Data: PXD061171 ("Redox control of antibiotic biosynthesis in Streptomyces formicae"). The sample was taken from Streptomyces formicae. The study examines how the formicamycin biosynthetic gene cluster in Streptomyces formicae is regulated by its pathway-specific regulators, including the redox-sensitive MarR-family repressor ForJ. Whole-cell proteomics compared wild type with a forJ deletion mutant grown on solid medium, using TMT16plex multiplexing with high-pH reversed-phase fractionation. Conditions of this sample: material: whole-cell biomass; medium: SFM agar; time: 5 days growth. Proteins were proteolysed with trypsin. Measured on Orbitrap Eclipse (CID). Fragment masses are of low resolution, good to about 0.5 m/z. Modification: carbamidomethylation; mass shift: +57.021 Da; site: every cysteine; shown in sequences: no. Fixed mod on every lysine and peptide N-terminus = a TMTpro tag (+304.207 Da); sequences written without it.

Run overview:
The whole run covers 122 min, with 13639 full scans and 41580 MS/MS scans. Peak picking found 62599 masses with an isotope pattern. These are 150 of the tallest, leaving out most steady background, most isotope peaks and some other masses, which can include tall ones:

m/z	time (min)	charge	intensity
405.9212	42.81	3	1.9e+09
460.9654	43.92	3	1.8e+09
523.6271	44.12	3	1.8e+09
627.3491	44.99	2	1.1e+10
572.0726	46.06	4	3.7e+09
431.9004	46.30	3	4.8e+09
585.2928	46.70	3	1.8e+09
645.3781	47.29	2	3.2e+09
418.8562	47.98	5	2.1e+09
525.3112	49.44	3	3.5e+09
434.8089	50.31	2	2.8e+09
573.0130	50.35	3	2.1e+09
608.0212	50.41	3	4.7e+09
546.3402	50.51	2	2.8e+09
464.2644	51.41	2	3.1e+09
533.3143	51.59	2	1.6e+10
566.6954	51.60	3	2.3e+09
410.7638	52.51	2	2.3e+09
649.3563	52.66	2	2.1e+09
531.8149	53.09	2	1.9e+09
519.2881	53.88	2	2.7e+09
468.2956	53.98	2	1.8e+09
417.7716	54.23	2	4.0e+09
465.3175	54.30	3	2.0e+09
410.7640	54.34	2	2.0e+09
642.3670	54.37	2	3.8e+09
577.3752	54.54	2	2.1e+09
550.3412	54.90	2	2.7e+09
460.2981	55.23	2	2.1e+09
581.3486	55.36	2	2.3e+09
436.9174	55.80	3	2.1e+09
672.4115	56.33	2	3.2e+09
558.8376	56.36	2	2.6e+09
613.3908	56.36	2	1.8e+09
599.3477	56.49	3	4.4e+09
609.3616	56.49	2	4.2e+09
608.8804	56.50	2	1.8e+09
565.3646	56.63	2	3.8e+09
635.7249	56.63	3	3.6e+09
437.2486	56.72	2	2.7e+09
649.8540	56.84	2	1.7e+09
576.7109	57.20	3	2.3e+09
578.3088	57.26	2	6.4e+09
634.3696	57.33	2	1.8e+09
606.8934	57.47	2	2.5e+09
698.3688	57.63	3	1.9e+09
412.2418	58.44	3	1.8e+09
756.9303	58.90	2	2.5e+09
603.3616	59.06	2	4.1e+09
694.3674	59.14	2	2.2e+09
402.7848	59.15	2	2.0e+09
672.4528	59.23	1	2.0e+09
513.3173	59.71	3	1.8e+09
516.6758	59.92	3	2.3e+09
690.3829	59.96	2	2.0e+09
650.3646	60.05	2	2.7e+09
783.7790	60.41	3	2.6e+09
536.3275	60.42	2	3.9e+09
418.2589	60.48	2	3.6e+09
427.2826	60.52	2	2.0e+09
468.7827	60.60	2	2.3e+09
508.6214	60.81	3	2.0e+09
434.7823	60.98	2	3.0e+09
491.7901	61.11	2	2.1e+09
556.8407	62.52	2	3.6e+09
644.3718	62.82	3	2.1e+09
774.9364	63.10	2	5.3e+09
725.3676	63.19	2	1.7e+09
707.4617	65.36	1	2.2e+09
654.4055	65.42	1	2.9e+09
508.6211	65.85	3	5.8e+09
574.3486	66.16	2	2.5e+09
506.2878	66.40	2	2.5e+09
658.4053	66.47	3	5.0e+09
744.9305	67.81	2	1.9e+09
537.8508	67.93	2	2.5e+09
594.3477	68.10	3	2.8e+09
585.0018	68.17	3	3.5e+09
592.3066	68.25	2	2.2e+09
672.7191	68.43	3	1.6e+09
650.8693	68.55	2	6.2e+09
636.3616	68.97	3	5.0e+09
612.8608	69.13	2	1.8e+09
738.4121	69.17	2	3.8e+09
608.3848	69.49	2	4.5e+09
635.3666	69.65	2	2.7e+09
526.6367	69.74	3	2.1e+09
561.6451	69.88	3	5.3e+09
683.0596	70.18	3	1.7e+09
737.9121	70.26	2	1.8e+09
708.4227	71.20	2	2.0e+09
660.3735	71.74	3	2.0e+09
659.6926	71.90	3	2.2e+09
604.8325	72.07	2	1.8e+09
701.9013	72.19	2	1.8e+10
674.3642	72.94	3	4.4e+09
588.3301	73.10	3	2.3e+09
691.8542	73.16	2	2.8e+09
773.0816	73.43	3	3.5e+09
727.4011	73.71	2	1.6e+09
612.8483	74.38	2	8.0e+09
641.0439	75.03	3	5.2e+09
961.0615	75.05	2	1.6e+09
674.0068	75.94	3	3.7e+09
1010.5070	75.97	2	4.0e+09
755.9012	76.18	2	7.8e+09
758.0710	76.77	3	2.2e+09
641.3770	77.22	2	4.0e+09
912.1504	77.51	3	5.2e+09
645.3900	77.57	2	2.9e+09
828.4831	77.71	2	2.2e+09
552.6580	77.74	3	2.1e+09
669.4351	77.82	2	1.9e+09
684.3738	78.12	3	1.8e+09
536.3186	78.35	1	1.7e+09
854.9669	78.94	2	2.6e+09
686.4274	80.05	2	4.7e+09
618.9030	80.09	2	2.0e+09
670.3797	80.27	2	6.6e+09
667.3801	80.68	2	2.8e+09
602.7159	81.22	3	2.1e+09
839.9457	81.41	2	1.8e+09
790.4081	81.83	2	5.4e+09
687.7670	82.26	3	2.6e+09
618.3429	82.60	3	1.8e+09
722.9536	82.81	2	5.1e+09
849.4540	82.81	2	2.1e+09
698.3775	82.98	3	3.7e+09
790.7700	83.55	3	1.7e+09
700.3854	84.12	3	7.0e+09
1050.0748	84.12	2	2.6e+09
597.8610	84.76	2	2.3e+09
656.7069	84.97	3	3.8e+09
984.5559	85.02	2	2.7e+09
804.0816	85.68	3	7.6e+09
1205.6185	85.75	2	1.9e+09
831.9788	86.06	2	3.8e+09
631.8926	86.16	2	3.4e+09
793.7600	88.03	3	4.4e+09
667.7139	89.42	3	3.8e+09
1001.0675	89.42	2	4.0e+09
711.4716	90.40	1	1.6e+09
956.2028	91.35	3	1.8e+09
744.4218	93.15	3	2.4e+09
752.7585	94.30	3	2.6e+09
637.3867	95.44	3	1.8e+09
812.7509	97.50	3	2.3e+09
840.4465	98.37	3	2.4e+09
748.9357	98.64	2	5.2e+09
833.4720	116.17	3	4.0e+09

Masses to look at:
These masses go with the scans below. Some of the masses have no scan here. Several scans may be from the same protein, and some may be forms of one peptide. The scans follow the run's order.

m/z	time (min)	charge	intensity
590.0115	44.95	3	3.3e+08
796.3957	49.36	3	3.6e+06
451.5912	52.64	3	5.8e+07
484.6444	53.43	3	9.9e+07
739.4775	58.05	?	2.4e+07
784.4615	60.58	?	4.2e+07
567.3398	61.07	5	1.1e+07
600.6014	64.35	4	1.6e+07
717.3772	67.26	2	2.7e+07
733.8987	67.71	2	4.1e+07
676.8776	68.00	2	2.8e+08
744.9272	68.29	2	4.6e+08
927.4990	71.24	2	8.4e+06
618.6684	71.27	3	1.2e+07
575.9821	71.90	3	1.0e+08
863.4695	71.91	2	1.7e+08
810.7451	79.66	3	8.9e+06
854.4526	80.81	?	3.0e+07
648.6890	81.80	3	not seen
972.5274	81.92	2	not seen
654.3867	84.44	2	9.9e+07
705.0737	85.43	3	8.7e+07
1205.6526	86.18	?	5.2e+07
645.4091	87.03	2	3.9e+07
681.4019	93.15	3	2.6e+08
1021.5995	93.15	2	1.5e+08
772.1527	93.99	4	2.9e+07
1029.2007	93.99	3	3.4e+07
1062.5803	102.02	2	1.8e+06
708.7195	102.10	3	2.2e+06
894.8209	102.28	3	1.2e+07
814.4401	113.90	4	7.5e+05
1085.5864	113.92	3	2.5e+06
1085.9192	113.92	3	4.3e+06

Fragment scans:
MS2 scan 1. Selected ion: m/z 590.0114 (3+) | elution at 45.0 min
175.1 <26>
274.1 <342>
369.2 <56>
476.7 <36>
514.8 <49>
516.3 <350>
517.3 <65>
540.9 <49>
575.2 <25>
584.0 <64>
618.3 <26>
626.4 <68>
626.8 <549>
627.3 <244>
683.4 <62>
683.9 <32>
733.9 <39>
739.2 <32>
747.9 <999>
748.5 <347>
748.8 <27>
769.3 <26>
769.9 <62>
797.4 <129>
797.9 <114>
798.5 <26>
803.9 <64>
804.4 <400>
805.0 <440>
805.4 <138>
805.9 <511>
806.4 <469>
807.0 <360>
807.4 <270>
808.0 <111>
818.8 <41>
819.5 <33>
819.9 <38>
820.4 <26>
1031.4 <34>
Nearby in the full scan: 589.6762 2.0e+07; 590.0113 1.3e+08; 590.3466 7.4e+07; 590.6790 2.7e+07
Candidates, best first: {"KTNQGDIEVR": "99%"}
Protein: Peptidyl-prolyl cis-trans isomerase (KY5_4089, A0A291QC88)
Peak annotations:
175.1 y1
274.1 y2
369.2 b1^2+
476.7 b3^2+
516.3 y4
517.3 y4 isotope
540.9 b4^2+
626.8 b6^2+
683.4 b7^2+
747.9 b8^2+
797.4 b9^2+
1031.4 y9

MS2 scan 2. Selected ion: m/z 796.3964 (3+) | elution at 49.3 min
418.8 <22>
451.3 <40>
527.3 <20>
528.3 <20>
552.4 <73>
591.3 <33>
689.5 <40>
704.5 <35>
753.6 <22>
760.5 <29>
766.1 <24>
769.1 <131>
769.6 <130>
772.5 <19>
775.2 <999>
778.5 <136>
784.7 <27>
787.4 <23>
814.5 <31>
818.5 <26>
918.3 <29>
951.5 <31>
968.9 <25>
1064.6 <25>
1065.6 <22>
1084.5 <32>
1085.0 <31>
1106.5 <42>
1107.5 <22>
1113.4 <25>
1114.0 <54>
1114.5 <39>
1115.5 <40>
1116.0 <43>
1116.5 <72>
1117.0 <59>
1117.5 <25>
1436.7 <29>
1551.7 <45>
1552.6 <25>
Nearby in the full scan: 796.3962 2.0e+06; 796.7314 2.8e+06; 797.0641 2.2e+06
Candidates, best first: {"ASQINGCAGCIDM(ox)HTK": "99%"}
Protein: 4-carboxymuconolactone decarboxylase domain/alkylhydroperoxidase AhpD family core domain protein (KY5_1100, A0A291Q3M5)
Peak annotations:
418.8 y4^2+
451.3 y1
552.4 y2
591.3 b3
689.5 y3
704.5 b4
918.3 b14^2+
951.5 y5
968.9 b15^2+
1064.6 y6
1106.5 b8
1107.5 b8 isotope
1436.7 b11

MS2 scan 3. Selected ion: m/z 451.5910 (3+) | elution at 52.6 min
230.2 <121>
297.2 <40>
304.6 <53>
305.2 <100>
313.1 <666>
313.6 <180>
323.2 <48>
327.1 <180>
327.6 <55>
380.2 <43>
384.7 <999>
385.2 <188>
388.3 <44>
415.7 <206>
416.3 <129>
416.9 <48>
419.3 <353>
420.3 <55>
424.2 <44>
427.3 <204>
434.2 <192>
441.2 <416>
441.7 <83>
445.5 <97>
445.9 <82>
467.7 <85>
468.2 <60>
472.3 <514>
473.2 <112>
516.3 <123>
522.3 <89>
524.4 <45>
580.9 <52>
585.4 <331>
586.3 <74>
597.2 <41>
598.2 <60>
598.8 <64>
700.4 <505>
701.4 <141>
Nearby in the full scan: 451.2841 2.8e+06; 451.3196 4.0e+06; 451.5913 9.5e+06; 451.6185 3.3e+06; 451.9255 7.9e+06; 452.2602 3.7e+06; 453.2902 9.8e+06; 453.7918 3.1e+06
Candidates, best first: {"NPHDLPSLR": "99%"}
Protein: Uncharacterized protein (KY5_6578, A0A291QJB1)
Peak annotations:
327.1 b3^2+
384.7 b4^2+
419.3 b1 or y7^2+
441.2 b5^2+
445.9 precursor-H2O^3+
467.7 y8^2+
472.3 y4
473.2 y4 isotope
516.3 b2
524.4 b7-H2O^2+
580.9 b8-H2O^2+
585.4 y5
586.3 y5 isotope
700.4 y6
701.4 y6 isotope

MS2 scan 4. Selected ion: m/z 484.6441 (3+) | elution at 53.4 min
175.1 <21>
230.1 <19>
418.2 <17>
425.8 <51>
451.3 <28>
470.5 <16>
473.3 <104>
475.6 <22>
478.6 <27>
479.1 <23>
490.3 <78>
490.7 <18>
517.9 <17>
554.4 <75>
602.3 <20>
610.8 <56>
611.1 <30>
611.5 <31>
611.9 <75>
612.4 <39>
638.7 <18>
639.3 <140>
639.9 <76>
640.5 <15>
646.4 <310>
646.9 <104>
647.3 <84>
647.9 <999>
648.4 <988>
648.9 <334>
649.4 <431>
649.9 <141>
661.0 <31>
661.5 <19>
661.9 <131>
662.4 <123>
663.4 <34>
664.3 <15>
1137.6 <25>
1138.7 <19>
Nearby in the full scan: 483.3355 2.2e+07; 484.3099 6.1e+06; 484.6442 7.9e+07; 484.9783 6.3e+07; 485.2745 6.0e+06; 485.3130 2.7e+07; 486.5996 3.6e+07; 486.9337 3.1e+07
Candidates, best first: {"LKEQLGR": "90%"}
Protein: Kanamycin biosynthetic protein (KY5_6793, A0A291QJB8)
Peak annotations:
175.1 y1
425.8 b2^2+
473.3 y4
478.6 precursor-H2O^3+
490.3 b3^2+
554.4 b4^2+
602.3 y5
610.8 b5^2+
639.3 b6^2+

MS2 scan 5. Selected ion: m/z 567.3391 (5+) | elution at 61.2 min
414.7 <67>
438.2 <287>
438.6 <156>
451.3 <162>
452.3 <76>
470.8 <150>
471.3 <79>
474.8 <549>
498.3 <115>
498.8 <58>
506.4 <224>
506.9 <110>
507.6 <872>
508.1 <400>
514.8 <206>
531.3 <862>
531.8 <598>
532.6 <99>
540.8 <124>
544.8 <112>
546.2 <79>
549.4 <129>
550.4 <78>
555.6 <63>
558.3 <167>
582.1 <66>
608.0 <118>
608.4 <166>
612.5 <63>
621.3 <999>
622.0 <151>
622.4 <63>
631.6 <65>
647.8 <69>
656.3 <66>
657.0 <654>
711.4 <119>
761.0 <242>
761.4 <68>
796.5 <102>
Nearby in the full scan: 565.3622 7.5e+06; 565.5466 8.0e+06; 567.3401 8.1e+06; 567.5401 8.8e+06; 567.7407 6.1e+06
Candidates, best first: {"KHTIFGEVAN(deam)DAGKK": "90%"}
Protein: Peptidyl-prolyl cis-trans isomerase (KY5_4089, A0A291QC88)
Peak annotations:
451.3 y1
470.8 y3^2+
474.8 b7^3+
506.4 y4^2+
544.8 b4^2+
621.3 y6^2+
657.0 y7^2+
711.4 b7^2+
761.0 b8^2+
796.5 b9^2+

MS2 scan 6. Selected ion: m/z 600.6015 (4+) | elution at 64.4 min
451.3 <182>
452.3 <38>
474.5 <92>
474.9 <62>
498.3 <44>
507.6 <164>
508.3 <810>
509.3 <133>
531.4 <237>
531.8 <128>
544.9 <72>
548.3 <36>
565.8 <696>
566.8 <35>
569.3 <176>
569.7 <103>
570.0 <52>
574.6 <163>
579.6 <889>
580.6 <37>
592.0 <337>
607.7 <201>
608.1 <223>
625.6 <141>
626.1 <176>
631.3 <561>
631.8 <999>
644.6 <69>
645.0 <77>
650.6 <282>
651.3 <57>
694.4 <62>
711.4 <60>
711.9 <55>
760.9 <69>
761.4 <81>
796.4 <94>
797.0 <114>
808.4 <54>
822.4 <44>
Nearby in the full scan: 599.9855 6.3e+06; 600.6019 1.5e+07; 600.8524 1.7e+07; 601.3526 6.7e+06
Relative to scan 5, this peptide measures about 433.28 Da lighter. Recurring here: scan 5's b7^2+, b8^2+, b9^2+ and y1.
Candidates, best first: {"KHTIFGEVANDAGK": "99%"}
Protein: Peptidyl-prolyl cis-trans isomerase (KY5_4089, A0A291QC88)
Peak annotations:
451.3 y1
452.3 y1 isotope
508.3 y2
509.3 y2 isotope
579.6 y3
580.6 y3 isotope
631.8 b12^3+
650.6 b13^3+
694.4 y4
711.4 b7^2+
761.4 b8^2+
797.0 b9^2+
808.4 y5

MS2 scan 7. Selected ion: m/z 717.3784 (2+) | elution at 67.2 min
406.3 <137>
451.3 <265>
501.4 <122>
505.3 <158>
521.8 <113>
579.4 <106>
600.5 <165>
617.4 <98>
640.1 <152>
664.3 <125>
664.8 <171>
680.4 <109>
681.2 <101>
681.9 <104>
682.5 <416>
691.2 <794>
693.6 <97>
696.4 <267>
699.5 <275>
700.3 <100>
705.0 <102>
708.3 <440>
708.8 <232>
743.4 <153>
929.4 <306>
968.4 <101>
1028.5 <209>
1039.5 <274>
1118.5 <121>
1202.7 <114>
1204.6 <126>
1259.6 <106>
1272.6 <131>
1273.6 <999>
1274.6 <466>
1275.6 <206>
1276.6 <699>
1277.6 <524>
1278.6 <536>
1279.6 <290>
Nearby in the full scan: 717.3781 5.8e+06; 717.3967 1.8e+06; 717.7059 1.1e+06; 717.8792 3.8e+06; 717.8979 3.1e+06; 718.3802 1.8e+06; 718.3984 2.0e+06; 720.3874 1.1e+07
Candidates, best first: {"TVWGGYAYGR": "99%"}
Protein: CobN component of cobalt chelatase involved in B12 biosynthesis (KY5_6081c, A0A291QHA5)
Peak annotations:
406.3 b1
505.3 b2
691.2 b3
708.3 precursor-H2O^2+
743.4 y7
929.4 y8
968.4 b6
1028.5 y9
1039.5 b7
1202.7 b8
1259.6 b9

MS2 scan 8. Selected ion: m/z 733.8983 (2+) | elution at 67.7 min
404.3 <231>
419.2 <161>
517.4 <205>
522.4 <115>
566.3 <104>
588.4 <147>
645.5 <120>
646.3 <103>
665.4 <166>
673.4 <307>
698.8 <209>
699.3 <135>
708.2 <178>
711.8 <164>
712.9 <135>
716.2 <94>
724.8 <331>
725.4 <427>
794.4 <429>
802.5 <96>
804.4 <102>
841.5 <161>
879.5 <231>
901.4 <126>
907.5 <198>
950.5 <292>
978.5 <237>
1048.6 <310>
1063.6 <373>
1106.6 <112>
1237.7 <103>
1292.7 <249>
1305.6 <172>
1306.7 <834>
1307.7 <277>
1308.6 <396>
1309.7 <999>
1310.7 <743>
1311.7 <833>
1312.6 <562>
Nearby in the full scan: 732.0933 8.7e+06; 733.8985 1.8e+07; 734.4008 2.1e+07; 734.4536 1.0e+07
Candidates, best first: {"NFVELAQGER": "99%"}
Protein: Peptidyl-prolyl cis-trans isomerase (KY5_4089, A0A291QC88)
Peak annotations:
419.2 b1
566.3 b2
665.4 b3
673.4 y6
724.8 precursor-H2O^2+
794.4 b4
802.5 y7
879.5 a5
901.4 y8
907.5 b5
950.5 a6
978.5 b6
1048.6 y9
1106.6 b7
1292.7 b9

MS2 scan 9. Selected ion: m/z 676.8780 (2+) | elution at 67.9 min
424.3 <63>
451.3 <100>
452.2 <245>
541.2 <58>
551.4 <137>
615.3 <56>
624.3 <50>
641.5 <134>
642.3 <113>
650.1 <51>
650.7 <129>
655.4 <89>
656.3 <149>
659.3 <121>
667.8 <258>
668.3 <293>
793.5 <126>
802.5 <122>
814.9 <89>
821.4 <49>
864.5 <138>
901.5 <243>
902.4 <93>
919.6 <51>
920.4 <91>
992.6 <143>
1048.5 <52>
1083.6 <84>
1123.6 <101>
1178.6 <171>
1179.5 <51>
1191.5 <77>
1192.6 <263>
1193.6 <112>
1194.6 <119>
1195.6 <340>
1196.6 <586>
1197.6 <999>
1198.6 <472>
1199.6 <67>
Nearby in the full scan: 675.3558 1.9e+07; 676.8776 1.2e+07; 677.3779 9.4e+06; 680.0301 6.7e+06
Against scan 8, the neutral mass is about 114.04 Da lighter. Recurring here: that scan's y7 and y8. Moved by the same mass: that scan's b2 to 452.2 (b1 here), b3 to 551.4 (b2 here), b5 to 793.5 (b4 here), b6 to 864.5 (b5 here), b7 to 992.6 (b6 here).
Candidates, best first: {"FVELAQGER": "99%"}
Protein: Peptidyl-prolyl cis-trans isomerase (KY5_4089, A0A291QC88)
Peak annotations:
424.3 a1
451.3 y8^2+
452.2 b1
551.4 b2
655.4 y6-H2O
656.3 y6-NH3
667.8 precursor-H2O^2+
793.5 b4
802.5 y7
864.5 b5
901.5 y8
902.4 y8 isotope
992.6 b6
1178.6 b8
1179.5 b8 isotope

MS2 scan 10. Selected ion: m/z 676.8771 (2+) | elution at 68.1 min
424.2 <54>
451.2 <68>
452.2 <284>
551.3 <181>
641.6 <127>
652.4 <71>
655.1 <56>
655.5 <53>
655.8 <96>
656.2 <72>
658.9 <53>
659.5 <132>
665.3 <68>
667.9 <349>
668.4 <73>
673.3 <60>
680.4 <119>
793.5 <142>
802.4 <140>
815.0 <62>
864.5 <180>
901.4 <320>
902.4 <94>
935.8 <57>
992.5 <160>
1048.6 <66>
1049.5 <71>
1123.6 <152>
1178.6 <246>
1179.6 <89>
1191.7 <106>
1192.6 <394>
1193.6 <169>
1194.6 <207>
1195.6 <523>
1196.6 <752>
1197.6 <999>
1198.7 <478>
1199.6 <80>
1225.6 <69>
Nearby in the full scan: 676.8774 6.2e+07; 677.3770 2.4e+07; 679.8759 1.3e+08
Same precursor as scan 9 and at about the same time. Shared peaks include that scan's b2, b4, b5, b6, b8, y7, y8 and y8^2+.
Candidates, best first: {"FVELAQGER": "99%"}
Protein: Peptidyl-prolyl cis-trans isomerase (KY5_4089, A0A291QC88)
Peak annotations:
424.2 a1
451.2 y8^2+
452.2 b1
551.3 b2
652.4 a3
667.9 precursor-H2O^2+
673.3 y6
680.4 b3
793.5 b4
802.4 y7
864.5 b5
901.4 y8
902.4 y8 isotope
992.5 b6
1049.5 b7
1178.6 b8
1179.6 b8 isotope

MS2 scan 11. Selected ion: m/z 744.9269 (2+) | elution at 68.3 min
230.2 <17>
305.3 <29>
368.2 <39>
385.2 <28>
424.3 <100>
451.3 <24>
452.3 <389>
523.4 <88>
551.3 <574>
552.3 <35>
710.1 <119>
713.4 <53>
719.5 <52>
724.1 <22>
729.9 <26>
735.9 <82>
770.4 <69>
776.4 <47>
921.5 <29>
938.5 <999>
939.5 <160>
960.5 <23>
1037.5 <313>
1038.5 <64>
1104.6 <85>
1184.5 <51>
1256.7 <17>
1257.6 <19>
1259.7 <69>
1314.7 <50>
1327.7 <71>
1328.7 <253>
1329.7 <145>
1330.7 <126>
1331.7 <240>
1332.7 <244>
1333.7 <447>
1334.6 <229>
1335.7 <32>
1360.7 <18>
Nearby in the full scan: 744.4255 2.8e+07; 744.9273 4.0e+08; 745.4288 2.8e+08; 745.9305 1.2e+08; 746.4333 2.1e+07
Candidates, best first: {"FVPAGPSGSPLR": "99%"}
Protein: CobN component of cobalt chelatase involved in B12 biosynthesis (KY5_6081c, A0A291QHA5)
Peak annotations:
368.2 y3-NH3
385.2 y3
424.3 a1
452.3 b1
523.4 a2
551.3 b2
552.3 b2 isotope
713.4 y7
719.5 b4
735.9 precursor-H2O^2+
770.4 y8
776.4 b5
921.5 y10-NH3
938.5 y10
939.5 y10 isotope
960.5 b7
1037.5 y11
1038.5 y11 isotope
1104.6 b9
1314.7 b11

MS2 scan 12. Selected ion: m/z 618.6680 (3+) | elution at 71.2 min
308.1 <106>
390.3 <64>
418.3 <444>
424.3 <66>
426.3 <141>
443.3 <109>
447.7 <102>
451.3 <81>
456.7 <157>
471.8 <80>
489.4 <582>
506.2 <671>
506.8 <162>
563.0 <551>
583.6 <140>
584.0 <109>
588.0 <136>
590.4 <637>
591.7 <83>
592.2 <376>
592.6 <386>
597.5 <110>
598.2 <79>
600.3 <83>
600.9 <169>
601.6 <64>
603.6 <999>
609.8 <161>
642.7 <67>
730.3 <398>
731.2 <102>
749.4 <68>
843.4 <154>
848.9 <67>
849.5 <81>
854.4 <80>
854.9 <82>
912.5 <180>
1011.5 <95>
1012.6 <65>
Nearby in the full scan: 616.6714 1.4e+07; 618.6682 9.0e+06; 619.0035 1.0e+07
Candidates, best first: {"LTETYVLDPTNRQ": "99%"}
Protein: CobN component of cobalt chelatase involved in B12 biosynthesis (KY5_6081c, A0A291QHA5)
Peak annotations:
308.1 y5^2+
390.3 a1
418.3 b1
456.7 b5^2+
471.8 y8^2+
506.2 b6^2+
563.0 b7^2+
598.2 y5-NH3
603.6 y10^2+
730.3 y6
731.2 y6 isotope
749.4 b4
843.4 y7
854.9 b12^2+
912.5 b5
1011.5 b6
1012.6 b6 isotope

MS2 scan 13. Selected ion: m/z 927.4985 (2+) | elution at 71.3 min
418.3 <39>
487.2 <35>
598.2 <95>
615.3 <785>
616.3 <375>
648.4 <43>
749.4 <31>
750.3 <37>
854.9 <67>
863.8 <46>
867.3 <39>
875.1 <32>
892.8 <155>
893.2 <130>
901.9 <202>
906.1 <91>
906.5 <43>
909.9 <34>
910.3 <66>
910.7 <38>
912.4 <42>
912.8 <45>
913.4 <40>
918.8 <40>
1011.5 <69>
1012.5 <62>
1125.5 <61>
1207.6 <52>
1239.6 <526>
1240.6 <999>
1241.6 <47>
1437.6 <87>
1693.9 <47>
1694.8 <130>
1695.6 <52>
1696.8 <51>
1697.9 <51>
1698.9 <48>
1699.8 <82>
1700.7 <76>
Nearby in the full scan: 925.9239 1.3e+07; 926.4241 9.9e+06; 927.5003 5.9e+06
The same neutral mass as scan 12, at another charge and at about the same time. Shared peaks include scan 12's b1, b4, b5 and b6.
Candidates, best first: {"LTETYVLDPTNRQ": "99%"}
Protein: CobN component of cobalt chelatase involved in B12 biosynthesis (KY5_6081c, A0A291QHA5)
Peak annotations:
418.3 b1
598.2 y5-NH3
615.3 y5
616.3 y5 isotope
648.4 b3
749.4 b4
912.4 b5
1011.5 b6
1239.6 b8
1437.6 b10

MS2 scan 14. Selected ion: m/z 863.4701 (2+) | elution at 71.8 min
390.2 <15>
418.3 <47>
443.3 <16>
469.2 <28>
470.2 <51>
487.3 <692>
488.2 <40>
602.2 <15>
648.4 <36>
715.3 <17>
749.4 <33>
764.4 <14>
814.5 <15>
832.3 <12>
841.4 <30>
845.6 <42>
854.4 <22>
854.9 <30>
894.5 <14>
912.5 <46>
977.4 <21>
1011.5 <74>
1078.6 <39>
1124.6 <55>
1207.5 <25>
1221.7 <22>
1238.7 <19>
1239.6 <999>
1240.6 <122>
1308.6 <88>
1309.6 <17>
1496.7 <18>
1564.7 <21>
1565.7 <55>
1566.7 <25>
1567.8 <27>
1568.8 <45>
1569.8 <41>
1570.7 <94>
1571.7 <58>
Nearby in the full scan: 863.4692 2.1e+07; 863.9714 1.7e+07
Relative to scan 12, this peptide measures about 128.06 Da lighter. The peaks in common include scan 12's b1, b4, b5 and b6. Shifted by that mass: scan 12's y6 to 602.2 (y5 here), y7 to 715.3 (y6 here).
Candidates, best first: {"LTETYVLDPTNR": "99%"}
Protein: CobN component of cobalt chelatase involved in B12 biosynthesis (KY5_6081c, A0A291QHA5)
Peak annotations:
418.3 b1
469.2 y4-H2O
470.2 y4-NH3
487.3 y4
488.2 y4 isotope
602.2 y5
648.4 b3
715.3 y6
749.4 b4
854.4 precursor-H2O^2+
894.5 b5-H2O
912.5 b5
977.4 y8
1011.5 b6
1078.6 y9
1124.6 b7
1207.5 y10
1221.7 b8-H2O
1239.6 b8
1240.6 b8 isotope
1308.6 y11
1309.6 y11 isotope

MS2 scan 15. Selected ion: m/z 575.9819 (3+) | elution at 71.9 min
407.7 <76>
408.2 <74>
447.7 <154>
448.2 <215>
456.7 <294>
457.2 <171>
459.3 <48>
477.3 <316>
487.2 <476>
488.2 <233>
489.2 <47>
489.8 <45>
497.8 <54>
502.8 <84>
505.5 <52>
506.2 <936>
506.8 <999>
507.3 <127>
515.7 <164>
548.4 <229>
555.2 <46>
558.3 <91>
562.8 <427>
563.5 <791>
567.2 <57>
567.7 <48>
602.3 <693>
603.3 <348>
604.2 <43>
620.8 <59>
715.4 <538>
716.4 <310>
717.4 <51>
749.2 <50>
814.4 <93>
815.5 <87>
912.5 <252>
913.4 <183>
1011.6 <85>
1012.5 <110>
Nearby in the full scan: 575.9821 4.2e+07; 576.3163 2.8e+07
The same neutral mass as scan 14, at another charge and at about the same time. Recurring here: scan 14's b5, b6, y4, y5 and y6.
Candidates, best first: {"LTETYVLDPTNR": "99%"}
Protein: CobN component of cobalt chelatase involved in B12 biosynthesis (KY5_6081c, A0A291QHA5)
Peak annotations:
407.7 y7^2+
456.7 b5^2+
487.2 y4
506.8 b6^2+
562.8 b7^2+
602.3 y5
603.3 y5 isotope
620.8 b8^2+
715.4 y6
716.4 y6 isotope
814.4 y7
912.5 b5
913.4 b5 isotope
1011.6 b6

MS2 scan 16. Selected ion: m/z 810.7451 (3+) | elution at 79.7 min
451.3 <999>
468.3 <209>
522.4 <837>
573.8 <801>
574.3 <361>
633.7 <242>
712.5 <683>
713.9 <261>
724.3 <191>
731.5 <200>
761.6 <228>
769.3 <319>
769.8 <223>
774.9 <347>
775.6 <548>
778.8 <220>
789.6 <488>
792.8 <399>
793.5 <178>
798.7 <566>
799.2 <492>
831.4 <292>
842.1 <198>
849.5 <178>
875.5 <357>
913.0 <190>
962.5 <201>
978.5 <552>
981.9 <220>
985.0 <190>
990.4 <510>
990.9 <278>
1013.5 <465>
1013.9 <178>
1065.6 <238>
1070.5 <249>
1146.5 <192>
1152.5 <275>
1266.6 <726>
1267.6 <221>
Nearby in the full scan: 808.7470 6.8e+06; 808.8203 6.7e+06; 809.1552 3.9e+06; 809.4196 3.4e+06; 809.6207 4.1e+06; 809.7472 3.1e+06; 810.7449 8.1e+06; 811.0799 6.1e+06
Candidates, best first: unidentified

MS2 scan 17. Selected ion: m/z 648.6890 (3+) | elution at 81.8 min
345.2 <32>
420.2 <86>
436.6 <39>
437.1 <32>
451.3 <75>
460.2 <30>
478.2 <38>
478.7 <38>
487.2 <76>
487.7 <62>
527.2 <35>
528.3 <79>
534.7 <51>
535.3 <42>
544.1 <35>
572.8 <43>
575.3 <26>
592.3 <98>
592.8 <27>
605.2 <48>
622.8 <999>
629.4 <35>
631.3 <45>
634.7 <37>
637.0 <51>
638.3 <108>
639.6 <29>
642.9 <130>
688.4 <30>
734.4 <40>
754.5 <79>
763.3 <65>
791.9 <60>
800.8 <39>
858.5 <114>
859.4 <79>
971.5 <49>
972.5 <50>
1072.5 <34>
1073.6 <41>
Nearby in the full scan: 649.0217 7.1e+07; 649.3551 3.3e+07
Candidates, best first: {"DAFPHTIGLLDDAVR": "99%"}
Protein: CobN component of cobalt chelatase involved in B12 biosynthesis (KY5_6081c, A0A291QHA5)
Peak annotations:
345.2 y3
420.2 b1
460.2 y4
575.3 y5
638.3 b3
642.9 precursor-H2O^3+
688.4 y6
858.5 y8
859.4 y8 isotope
971.5 y9
1072.5 y10

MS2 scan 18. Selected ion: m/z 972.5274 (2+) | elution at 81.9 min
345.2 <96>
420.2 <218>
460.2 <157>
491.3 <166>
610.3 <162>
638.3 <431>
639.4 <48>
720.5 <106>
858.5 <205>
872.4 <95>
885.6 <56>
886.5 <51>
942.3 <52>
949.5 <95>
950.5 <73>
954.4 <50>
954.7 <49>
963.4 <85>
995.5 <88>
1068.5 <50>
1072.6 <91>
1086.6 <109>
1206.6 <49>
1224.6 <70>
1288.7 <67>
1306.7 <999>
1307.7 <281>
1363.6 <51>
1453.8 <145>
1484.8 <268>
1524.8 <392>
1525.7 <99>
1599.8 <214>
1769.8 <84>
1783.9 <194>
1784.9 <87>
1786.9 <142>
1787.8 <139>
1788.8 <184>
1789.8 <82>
The same neutral mass as scan 17, in a different charge state and at about the same time. Shared peaks include that scan's b1, b3, y3, y4, y8 and y10.
Candidates, best first: {"DAFPHTIGLLDDAVR": "99%"}
Protein: CobN component of cobalt chelatase involved in B12 biosynthesis (KY5_6081c, A0A291QHA5)
Peak annotations:
345.2 y3
420.2 b1
460.2 y4
491.3 b2
610.3 a3
638.3 b3
639.4 b3 isotope
858.5 y8
872.4 b5
885.6 b14^2+
954.4 y9-NH3
963.4 precursor-H2O^2+
1068.5 b7-H2O
1072.6 y10
1086.6 b7
1288.7 y12-H2O
1306.7 y12
1307.7 y12 isotope
1453.8 y13
1484.8 b11
1524.8 y14
1525.7 y14 isotope
1599.8 b12
1769.8 b14

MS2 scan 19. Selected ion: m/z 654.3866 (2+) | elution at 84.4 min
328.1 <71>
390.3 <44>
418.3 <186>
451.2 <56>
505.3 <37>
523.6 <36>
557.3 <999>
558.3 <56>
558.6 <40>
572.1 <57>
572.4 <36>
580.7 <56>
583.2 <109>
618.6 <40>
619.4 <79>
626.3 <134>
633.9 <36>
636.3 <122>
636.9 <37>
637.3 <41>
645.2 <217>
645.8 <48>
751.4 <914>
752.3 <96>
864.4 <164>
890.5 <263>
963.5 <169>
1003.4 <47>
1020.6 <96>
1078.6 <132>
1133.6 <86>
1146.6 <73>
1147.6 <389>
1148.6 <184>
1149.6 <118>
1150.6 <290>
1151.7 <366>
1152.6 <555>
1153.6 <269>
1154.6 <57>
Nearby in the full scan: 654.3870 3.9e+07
Candidates, best first: {"LSMDIVGLR": "99%"}
Protein: 1-pyrroline-4-hydroxy-2-carboxylate deaminase (KY5_6954c, A0A291QK70)
Peak annotations:
390.3 a1
418.3 b1
505.3 b2
557.3 y5
558.3 y5 isotope
619.4 b3-NH3
636.3 b3
645.2 precursor-H2O^2+
751.4 b4
752.3 b4 isotope
864.4 b5
890.5 y8
963.5 b6
1020.6 b7
1133.6 b8

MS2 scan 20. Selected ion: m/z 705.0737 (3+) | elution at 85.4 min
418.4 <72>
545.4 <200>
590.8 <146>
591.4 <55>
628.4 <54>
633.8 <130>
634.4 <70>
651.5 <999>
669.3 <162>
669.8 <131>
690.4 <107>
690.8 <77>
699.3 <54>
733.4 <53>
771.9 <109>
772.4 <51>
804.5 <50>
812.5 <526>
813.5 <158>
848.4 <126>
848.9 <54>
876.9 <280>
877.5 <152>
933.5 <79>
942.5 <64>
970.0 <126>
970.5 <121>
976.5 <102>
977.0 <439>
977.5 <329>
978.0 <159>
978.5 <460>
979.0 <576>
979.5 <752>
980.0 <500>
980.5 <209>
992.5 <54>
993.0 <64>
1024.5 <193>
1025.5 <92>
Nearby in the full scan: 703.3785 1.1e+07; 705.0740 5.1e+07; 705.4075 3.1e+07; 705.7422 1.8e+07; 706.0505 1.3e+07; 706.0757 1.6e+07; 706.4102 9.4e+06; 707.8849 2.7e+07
Candidates, best first: {"ITTLAERPDLAGPLWR": "99%"}
Protein: N-acetyltransferase domain-containing protein (KY5_3304c, A0A291Q9M1)
Peak annotations:
418.4 b1
545.4 b7^2+
590.8 y10^2+
628.4 y5
651.5 b9^2+
690.8 y12^2+
733.4 b4
771.9 b12^2+
804.5 b5
812.5 y7
813.5 y7 isotope
848.4 y15^2+
876.9 b14^2+
933.5 b6
970.0 b15^2+
1024.5 y9
1025.5 y9 isotope

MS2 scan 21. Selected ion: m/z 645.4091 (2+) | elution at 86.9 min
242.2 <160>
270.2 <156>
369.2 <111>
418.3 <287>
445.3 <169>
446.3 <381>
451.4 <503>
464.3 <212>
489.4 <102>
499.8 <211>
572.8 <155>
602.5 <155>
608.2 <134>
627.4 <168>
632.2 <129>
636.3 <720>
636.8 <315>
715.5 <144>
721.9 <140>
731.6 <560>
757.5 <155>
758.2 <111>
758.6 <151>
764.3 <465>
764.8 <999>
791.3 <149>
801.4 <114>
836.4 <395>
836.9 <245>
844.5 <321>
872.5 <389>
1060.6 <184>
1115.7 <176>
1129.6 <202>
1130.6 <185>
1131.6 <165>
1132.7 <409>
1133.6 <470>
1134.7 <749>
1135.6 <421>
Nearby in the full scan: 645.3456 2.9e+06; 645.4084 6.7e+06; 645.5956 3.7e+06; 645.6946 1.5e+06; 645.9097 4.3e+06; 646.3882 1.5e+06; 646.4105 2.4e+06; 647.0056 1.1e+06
Candidates, best first: {"LALLETAVR": "99%"}
Protein: Transcriptional regulator, TetR family (KY5_1072, A0A291Q2V2)
Peak annotations:
418.3 b1
446.3 y4
489.4 b2
602.5 b3
636.3 precursor-H2O^2+
715.5 b4
801.4 y7
844.5 b5
872.5 y8
1115.7 b8

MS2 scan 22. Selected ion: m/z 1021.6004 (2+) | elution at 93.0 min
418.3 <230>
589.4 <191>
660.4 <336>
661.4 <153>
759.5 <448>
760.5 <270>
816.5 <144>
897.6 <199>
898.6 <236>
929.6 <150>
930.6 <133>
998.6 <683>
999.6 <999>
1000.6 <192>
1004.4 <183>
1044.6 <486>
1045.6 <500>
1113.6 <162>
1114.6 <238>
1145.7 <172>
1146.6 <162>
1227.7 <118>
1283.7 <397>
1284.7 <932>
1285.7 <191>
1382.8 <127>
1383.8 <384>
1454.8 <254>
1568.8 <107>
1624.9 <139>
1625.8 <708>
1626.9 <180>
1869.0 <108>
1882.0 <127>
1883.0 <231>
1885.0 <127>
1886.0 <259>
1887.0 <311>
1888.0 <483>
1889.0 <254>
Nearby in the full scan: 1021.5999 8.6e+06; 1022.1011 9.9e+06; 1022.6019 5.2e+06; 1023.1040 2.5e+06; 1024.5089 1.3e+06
Candidates, best first: {"IGNAVGLDTPASAVALLR": "90%"}
Protein: CobN component of cobalt chelatase involved in B12 biosynthesis (KY5_6081c, A0A291QHA5)
Peak annotations:
418.3 b1
589.4 b3
660.4 b4
661.4 b4 isotope
759.5 b5
760.5 b5 isotope
816.5 b6
897.6 y9
929.6 b7
998.6 y10
1044.6 b8
1113.6 y11
1145.7 b9
1283.7 y13
1382.8 y14
1383.8 b12-NH3
1454.8 b13-NH3
1624.9 y17

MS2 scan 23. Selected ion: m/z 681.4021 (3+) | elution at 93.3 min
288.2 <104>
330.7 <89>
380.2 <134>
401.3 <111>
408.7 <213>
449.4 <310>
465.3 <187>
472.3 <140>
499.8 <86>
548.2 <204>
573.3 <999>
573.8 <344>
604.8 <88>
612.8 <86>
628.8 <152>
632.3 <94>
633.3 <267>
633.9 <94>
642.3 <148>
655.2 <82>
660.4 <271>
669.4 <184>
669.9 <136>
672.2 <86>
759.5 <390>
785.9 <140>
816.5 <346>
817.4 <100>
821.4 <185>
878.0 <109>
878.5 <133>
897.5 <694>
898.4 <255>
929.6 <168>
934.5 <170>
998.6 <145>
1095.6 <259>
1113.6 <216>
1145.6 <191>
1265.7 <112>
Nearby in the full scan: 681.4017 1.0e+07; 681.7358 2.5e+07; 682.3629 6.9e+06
Same neutral mass as scan 22, at another charge and at about the same time. Recurring here: that scan's b4, b5, b6, b7, b9, y9, y10 and y11.
Candidates, best first: {"IGNAVGLDTPASAVALLR": "99%"}
Protein: CobN component of cobalt chelatase involved in B12 biosynthesis (KY5_6081c, A0A291QHA5)
Peak annotations:
288.2 y2
330.7 b4^2+
380.2 b5^2+
401.3 y3
408.7 b6^2+
449.4 y9^2+
465.3 b7^2+
472.3 y4
499.8 y10^2+
573.3 b9^2+
612.8 b10-H2O^2+
633.3 y13-H2O^2+
660.4 b4
759.5 b5
785.9 b14^2+
816.5 b6
817.4 b6 isotope
821.4 b15^2+
878.5 b16^2+
897.5 y9
898.4 y9 isotope
929.6 b7
934.5 b17^2+
998.6 y10
1095.6 y11-H2O
1113.6 y11
1145.6 b9
1265.7 y13-H2O

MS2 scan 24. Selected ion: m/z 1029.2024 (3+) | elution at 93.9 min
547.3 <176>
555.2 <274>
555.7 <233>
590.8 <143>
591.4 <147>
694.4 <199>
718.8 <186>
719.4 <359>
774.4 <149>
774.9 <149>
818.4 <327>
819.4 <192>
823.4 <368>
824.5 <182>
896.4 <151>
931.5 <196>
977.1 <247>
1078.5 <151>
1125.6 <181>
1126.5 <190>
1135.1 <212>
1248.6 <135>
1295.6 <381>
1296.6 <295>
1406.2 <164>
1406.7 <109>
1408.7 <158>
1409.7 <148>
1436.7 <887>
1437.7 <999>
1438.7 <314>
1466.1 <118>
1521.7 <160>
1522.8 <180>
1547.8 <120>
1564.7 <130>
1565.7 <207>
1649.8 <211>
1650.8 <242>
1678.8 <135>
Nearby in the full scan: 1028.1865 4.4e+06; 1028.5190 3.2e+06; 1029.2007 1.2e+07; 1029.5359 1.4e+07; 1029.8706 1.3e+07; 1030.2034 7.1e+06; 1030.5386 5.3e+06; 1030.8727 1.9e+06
Candidates, best first: {"ELFESQAADIIQPDVGHIGGIWETR": "99%"}
Protein: Gluconate dehydratase (KY5_6807c, A0A291QK64)
Peak annotations:
547.3 b2
555.2 b7^2+
590.8 b8^2+
591.4 y4
694.4 b3
718.8 y13^2+
774.4 y14-NH3^2+ or y14-H2O^2+
818.4 y7
819.4 y7 isotope
823.4 b4
824.5 b4 isotope
896.4 y16^2+
931.5 y8
1078.5 b17^2+
1125.6 y10
1135.1 b18^2+
1248.6 b21^2+
1295.6 b9
1296.6 b9 isotope
1406.2 b23^2+
1408.7 b10
1409.7 b10 isotope
1436.7 y13
1437.7 y13 isotope
1521.7 b11
1522.8 b11 isotope
1547.8 y14-NH3
1564.7 y14
1649.8 b12
1650.8 b12 isotope

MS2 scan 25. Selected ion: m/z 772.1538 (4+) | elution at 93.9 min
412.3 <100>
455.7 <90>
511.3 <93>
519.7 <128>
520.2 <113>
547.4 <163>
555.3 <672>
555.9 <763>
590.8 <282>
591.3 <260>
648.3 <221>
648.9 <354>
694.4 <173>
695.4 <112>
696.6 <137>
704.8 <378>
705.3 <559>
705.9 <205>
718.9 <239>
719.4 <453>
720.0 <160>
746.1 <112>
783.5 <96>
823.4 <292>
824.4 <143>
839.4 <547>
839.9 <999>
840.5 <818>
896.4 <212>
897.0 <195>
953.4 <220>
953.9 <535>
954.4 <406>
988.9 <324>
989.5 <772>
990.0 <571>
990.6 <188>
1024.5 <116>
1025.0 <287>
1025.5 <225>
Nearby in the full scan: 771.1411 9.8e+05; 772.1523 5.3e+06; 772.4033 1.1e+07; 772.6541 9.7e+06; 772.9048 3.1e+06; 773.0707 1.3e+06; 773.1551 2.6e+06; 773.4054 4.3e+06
The same neutral mass as scan 24, at another charge and at about the same time. Recurring here: scan 24's b2, b3, b4, y4, y13^2+ and y16^2+.
Candidates, best first: {"ELFESQAADIIQPDVGHIGGIWETR": "90%"}
Protein: Gluconate dehydratase (KY5_6807c, A0A291QK64)
Peak annotations:
547.4 b2
591.3 y4
694.4 b3
718.9 y13^2+
823.4 b4
824.4 b4 isotope
839.9 y15^2+
896.4 y16^2+
953.9 y17^2+
989.5 y18^2+
1025.0 y19^2+

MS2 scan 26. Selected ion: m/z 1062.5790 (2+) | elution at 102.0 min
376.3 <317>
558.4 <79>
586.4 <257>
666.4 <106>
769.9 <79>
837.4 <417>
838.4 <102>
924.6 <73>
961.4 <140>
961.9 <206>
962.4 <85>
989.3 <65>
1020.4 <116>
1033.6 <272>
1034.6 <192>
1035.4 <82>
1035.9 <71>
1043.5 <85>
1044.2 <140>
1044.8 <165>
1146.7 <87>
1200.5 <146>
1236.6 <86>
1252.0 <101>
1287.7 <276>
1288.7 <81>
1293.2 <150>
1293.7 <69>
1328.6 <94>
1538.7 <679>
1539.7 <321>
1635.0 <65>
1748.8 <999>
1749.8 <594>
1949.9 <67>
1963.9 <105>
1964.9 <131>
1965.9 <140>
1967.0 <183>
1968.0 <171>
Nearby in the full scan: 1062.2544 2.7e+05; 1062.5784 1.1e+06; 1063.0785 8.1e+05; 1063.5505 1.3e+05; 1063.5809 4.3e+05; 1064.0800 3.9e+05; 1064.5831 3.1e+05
Candidates, best first: {"APLPLQFTDYALWER": "99%"}
Protein: Siderophore biosynthesis non-ribosomal peptide synthetase modules, Bacillibactin synthetase component F (KY5_7451, A0A291QL86)
Peak annotations:
376.3 b1
558.4 a3
586.4 b3
666.4 b4-NH3
769.9 y12^2+
837.4 y6
838.4 y6 isotope
924.6 b6
1035.4 y8-H2O
1200.5 y9
1287.7 b9
1288.7 b9 isotope
1328.6 y10
1538.7 y12
1539.7 y12 isotope
1635.0 b12
1748.8 y14
1749.8 y14 isotope
1949.9 b14

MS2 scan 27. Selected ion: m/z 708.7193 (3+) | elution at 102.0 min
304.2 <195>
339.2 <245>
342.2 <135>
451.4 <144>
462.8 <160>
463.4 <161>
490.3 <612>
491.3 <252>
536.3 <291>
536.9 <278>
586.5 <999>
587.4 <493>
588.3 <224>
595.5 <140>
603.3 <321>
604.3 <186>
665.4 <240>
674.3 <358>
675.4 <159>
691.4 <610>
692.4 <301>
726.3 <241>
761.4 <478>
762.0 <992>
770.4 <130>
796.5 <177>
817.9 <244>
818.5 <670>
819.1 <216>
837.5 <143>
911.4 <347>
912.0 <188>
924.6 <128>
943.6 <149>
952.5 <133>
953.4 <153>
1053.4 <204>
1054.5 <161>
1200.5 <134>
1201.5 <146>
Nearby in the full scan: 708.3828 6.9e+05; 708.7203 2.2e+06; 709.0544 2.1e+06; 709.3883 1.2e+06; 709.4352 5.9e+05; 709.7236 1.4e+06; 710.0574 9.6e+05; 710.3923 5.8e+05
Same neutral mass as scan 26, at another charge and at about the same time. The peaks in common include scan 26's b3, b6, y6 and y9.
Candidates, best first: {"APLPLQFTDYALWER": "99%"}
Protein: Siderophore biosynthesis non-ribosomal peptide synthetase modules, Bacillibactin synthetase component F (KY5_7451, A0A291QL86)
Peak annotations:
304.2 y2
342.2 b4^2+
462.8 b6^2+
490.3 y3
491.3 y3 isotope
536.3 b7^2+
586.5 b3
587.4 b3 isotope
603.3 y4
665.4 b4-H2O
674.3 y5
675.4 y5 isotope
726.3 b10^2+
761.4 b11^2+
770.4 y12^2+
796.5 b5
818.5 b12^2+
837.5 y6
911.4 b13^2+
924.6 b6
952.5 y7
1053.4 y8
1054.5 y8 isotope
1200.5 y9

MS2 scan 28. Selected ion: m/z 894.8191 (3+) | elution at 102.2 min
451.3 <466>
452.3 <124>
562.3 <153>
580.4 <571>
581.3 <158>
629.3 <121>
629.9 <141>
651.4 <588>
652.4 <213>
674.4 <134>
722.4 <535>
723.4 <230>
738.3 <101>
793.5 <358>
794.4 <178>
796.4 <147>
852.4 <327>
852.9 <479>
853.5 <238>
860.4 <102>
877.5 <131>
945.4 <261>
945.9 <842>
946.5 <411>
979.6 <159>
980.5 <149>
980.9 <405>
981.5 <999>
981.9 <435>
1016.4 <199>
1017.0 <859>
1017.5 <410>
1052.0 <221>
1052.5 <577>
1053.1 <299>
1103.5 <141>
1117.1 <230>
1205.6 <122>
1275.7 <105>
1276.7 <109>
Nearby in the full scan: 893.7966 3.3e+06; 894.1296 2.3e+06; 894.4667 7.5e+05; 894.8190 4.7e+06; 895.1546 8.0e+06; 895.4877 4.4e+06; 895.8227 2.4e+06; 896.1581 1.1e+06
Candidates, best first: {"VTEGALDLTAAEDLWAAAEK": "90%"}
Protein: OmpR/PhoB-type domain-containing protein (KY5_3514, A0A291QA76)
Peak annotations:
451.3 y1
452.3 y1 isotope
562.3 y2-H2O
580.4 y2
581.3 y2 isotope
629.3 b10-H2O^2+
651.4 y3
652.4 y3 isotope
674.4 b11^2+ or b4-NH3
722.4 y4
723.4 y4 isotope
738.3 b12^2+
793.5 y5
794.4 y5 isotope
796.4 b13^2+
852.9 b14^2+
945.9 b15^2+
979.6 y6
981.5 b16^2+
1017.0 b17^2+
1052.5 b18^2+
1103.5 b8
1275.7 b10

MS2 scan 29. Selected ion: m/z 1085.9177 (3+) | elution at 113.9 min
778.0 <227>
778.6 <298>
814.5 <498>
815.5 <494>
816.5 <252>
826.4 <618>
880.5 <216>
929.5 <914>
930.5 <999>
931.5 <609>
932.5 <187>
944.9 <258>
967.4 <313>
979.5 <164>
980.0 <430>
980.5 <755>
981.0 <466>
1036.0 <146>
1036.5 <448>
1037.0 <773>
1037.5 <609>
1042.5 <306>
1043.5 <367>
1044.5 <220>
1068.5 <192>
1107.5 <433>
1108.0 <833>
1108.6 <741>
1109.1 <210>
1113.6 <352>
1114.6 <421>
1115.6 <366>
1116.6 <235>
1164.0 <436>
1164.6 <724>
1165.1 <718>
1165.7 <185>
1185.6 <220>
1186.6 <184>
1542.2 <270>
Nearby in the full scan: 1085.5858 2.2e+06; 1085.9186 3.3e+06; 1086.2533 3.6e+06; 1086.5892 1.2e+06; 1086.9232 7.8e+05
Candidates, best first: {"LEQNAAALELTLDAEALAALDPLSDQVR isolated at M+1": "30%", "LEQN(deam)AAALELTLDAEALAALDPLSDQVR": "20%"}
Protein: Aldo-keto reductase (KY5_0368, A0A291Q1L5), if the peptide is right
Peak annotations under the best match:
814.5 y7
929.5 y8
980.0 b16^2+
1036.5 b17^2+
1042.5 y9
1107.5 b19^2+
1113.6 y10
1164.0 b20^2+

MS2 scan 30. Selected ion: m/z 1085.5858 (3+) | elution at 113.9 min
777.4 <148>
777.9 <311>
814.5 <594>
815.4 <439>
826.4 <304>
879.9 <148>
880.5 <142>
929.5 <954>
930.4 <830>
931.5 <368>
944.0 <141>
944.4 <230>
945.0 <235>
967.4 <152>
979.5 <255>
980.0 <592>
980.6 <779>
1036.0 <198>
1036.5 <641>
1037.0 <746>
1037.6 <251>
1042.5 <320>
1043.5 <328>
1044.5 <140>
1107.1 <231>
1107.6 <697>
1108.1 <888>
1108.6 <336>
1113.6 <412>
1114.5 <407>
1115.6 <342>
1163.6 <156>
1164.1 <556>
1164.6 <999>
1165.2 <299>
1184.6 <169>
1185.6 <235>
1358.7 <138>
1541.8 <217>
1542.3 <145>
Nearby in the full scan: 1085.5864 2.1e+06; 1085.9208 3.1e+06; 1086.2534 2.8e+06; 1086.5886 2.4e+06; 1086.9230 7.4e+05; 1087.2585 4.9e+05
Candidates, best first: {"LEQNAAALELTLDAEALAALDPLSDQVR": "90%"}
Protein: Aldo-keto reductase (KY5_0368, A0A291Q1L5)
Peak annotations:
814.5 y7
879.9 b14^2+
929.5 y8
944.4 b15^2+
980.0 b16^2+
1036.5 b17^2+
1042.5 y9
1107.6 b19^2+
1113.6 y10
1164.1 b20^2+
1184.6 y11

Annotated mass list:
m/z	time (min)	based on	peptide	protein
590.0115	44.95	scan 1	KTNQGDIEVR	Peptidyl-prolyl cis-trans isomerase (A0A291QC88)
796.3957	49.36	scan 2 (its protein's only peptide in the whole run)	ASQINGCAGCIDM(ox)HTK	4-carboxymuconolactone decarboxylase domain/alkylhydroperoxidase AhpD family core domain protein (A0A291Q3M5) (rests on one peptide)
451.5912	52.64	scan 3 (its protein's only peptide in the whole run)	NPHDLPSLR	Uncharacterized protein (A0A291QJB1) (rests on one peptide)
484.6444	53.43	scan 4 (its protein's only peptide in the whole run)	LKEQLGR	Kanamycin biosynthetic protein (A0A291QJB8) (rests on one peptide)
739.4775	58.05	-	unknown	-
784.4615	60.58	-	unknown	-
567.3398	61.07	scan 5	KHTIFGEVAN(deam)DAGKK	Peptidyl-prolyl cis-trans isomerase (A0A291QC88)
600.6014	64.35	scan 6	KHTIFGEVANDAGK	Peptidyl-prolyl cis-trans isomerase (A0A291QC88)
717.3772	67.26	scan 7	TVWGGYAYGR	CobN component of cobalt chelatase involved in B12 biosynthesis (A0A291QHA5)
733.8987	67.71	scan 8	NFVELAQGER	Peptidyl-prolyl cis-trans isomerase (A0A291QC88)
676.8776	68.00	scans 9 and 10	FVELAQGER	Peptidyl-prolyl cis-trans isomerase (A0A291QC88)
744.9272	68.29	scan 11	FVPAGPSGSPLR	CobN component of cobalt chelatase involved in B12 biosynthesis (A0A291QHA5)
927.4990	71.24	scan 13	LTETYVLDPTNRQ	CobN component of cobalt chelatase involved in B12 biosynthesis (A0A291QHA5)
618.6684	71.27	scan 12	LTETYVLDPTNRQ	CobN component of cobalt chelatase involved in B12 biosynthesis (A0A291QHA5)
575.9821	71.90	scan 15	LTETYVLDPTNR	CobN component of cobalt chelatase involved in B12 biosynthesis (A0A291QHA5)
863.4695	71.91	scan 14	LTETYVLDPTNR	CobN component of cobalt chelatase involved in B12 biosynthesis (A0A291QHA5)
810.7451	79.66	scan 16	unknown	-
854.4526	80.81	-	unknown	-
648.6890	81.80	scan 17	DAFPHTIGLLDDAVR	CobN component of cobalt chelatase involved in B12 biosynthesis (A0A291QHA5)
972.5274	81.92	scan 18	DAFPHTIGLLDDAVR	CobN component of cobalt chelatase involved in B12 biosynthesis (A0A291QHA5)
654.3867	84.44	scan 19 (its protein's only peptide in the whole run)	LSMDIVGLR	1-pyrroline-4-hydroxy-2-carboxylate deaminase (A0A291QK70) (rests on one peptide)
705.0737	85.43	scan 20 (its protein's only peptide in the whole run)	ITTLAERPDLAGPLWR	N-acetyltransferase domain-containing protein (A0A291Q9M1) (rests on one peptide)
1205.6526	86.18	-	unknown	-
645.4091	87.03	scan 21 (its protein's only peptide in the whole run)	LALLETAVR	Transcriptional regulator, TetR family (A0A291Q2V2) (rests on one peptide)
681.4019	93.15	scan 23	IGNAVGLDTPASAVALLR	CobN component of cobalt chelatase involved in B12 biosynthesis (A0A291QHA5)
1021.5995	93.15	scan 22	IGNAVGLDTPASAVALLR	CobN component of cobalt chelatase involved in B12 biosynthesis (A0A291QHA5)
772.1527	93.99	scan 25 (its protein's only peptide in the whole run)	ELFESQAADIIQPDVGHIGGIWETR	Gluconate dehydratase (A0A291QK64) (rests on one peptide)
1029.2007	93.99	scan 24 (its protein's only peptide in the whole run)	ELFESQAADIIQPDVGHIGGIWETR	Gluconate dehydratase (A0A291QK64) (rests on one peptide)
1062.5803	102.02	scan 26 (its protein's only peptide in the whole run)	APLPLQFTDYALWER	Siderophore biosynthesis non-ribosomal peptide synthetase modules, Bacillibactin synthetase component F (A0A291QL86) (rests on one peptide)
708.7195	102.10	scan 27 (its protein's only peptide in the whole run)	APLPLQFTDYALWER	Siderophore biosynthesis non-ribosomal peptide synthetase modules, Bacillibactin synthetase component F (A0A291QL86) (rests on one peptide)
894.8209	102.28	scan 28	VTEGALDLTAAEDLWAAAEK	OmpR/PhoB-type domain-containing protein (A0A291QA76)
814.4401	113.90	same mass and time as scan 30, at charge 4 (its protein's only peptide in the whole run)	LEQNAAALELTLDAEALAALDPLSDQVR	Aldo-keto reductase (A0A291Q1L5) (rests on one peptide)
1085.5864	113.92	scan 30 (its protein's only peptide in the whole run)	LEQNAAALELTLDAEALAALDPLSDQVR	Aldo-keto reductase (A0A291Q1L5) (rests on one peptide)
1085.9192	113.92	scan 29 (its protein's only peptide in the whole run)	LEQNAAALELTLDAEALAALDPLSDQVR isolated at M+1 (only a guess)	Aldo-keto reductase (A0A291Q1L5), if the peptide is right (rests on one peptide)

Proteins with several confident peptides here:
- Scans 1, 5, 6, 8, 9 and 10: 5 peptides of Peptidyl-prolyl cis-trans isomerase (KY5_4089, A0A291QC88). These scans cover residues 10-19, 31-40 and 130-144 of its 177 residues.
- Scans 7, 11, 12, 13, 14, 15, 17, 18, 22 and 23: 6 peptides of CobN component of cobalt chelatase involved in B12 biosynthesis (KY5_6081c, A0A291QHA5). These scans cover residues 410-427, 853-864, 980-994, 1061-1070 and 1202-1214 of its 1266 residues.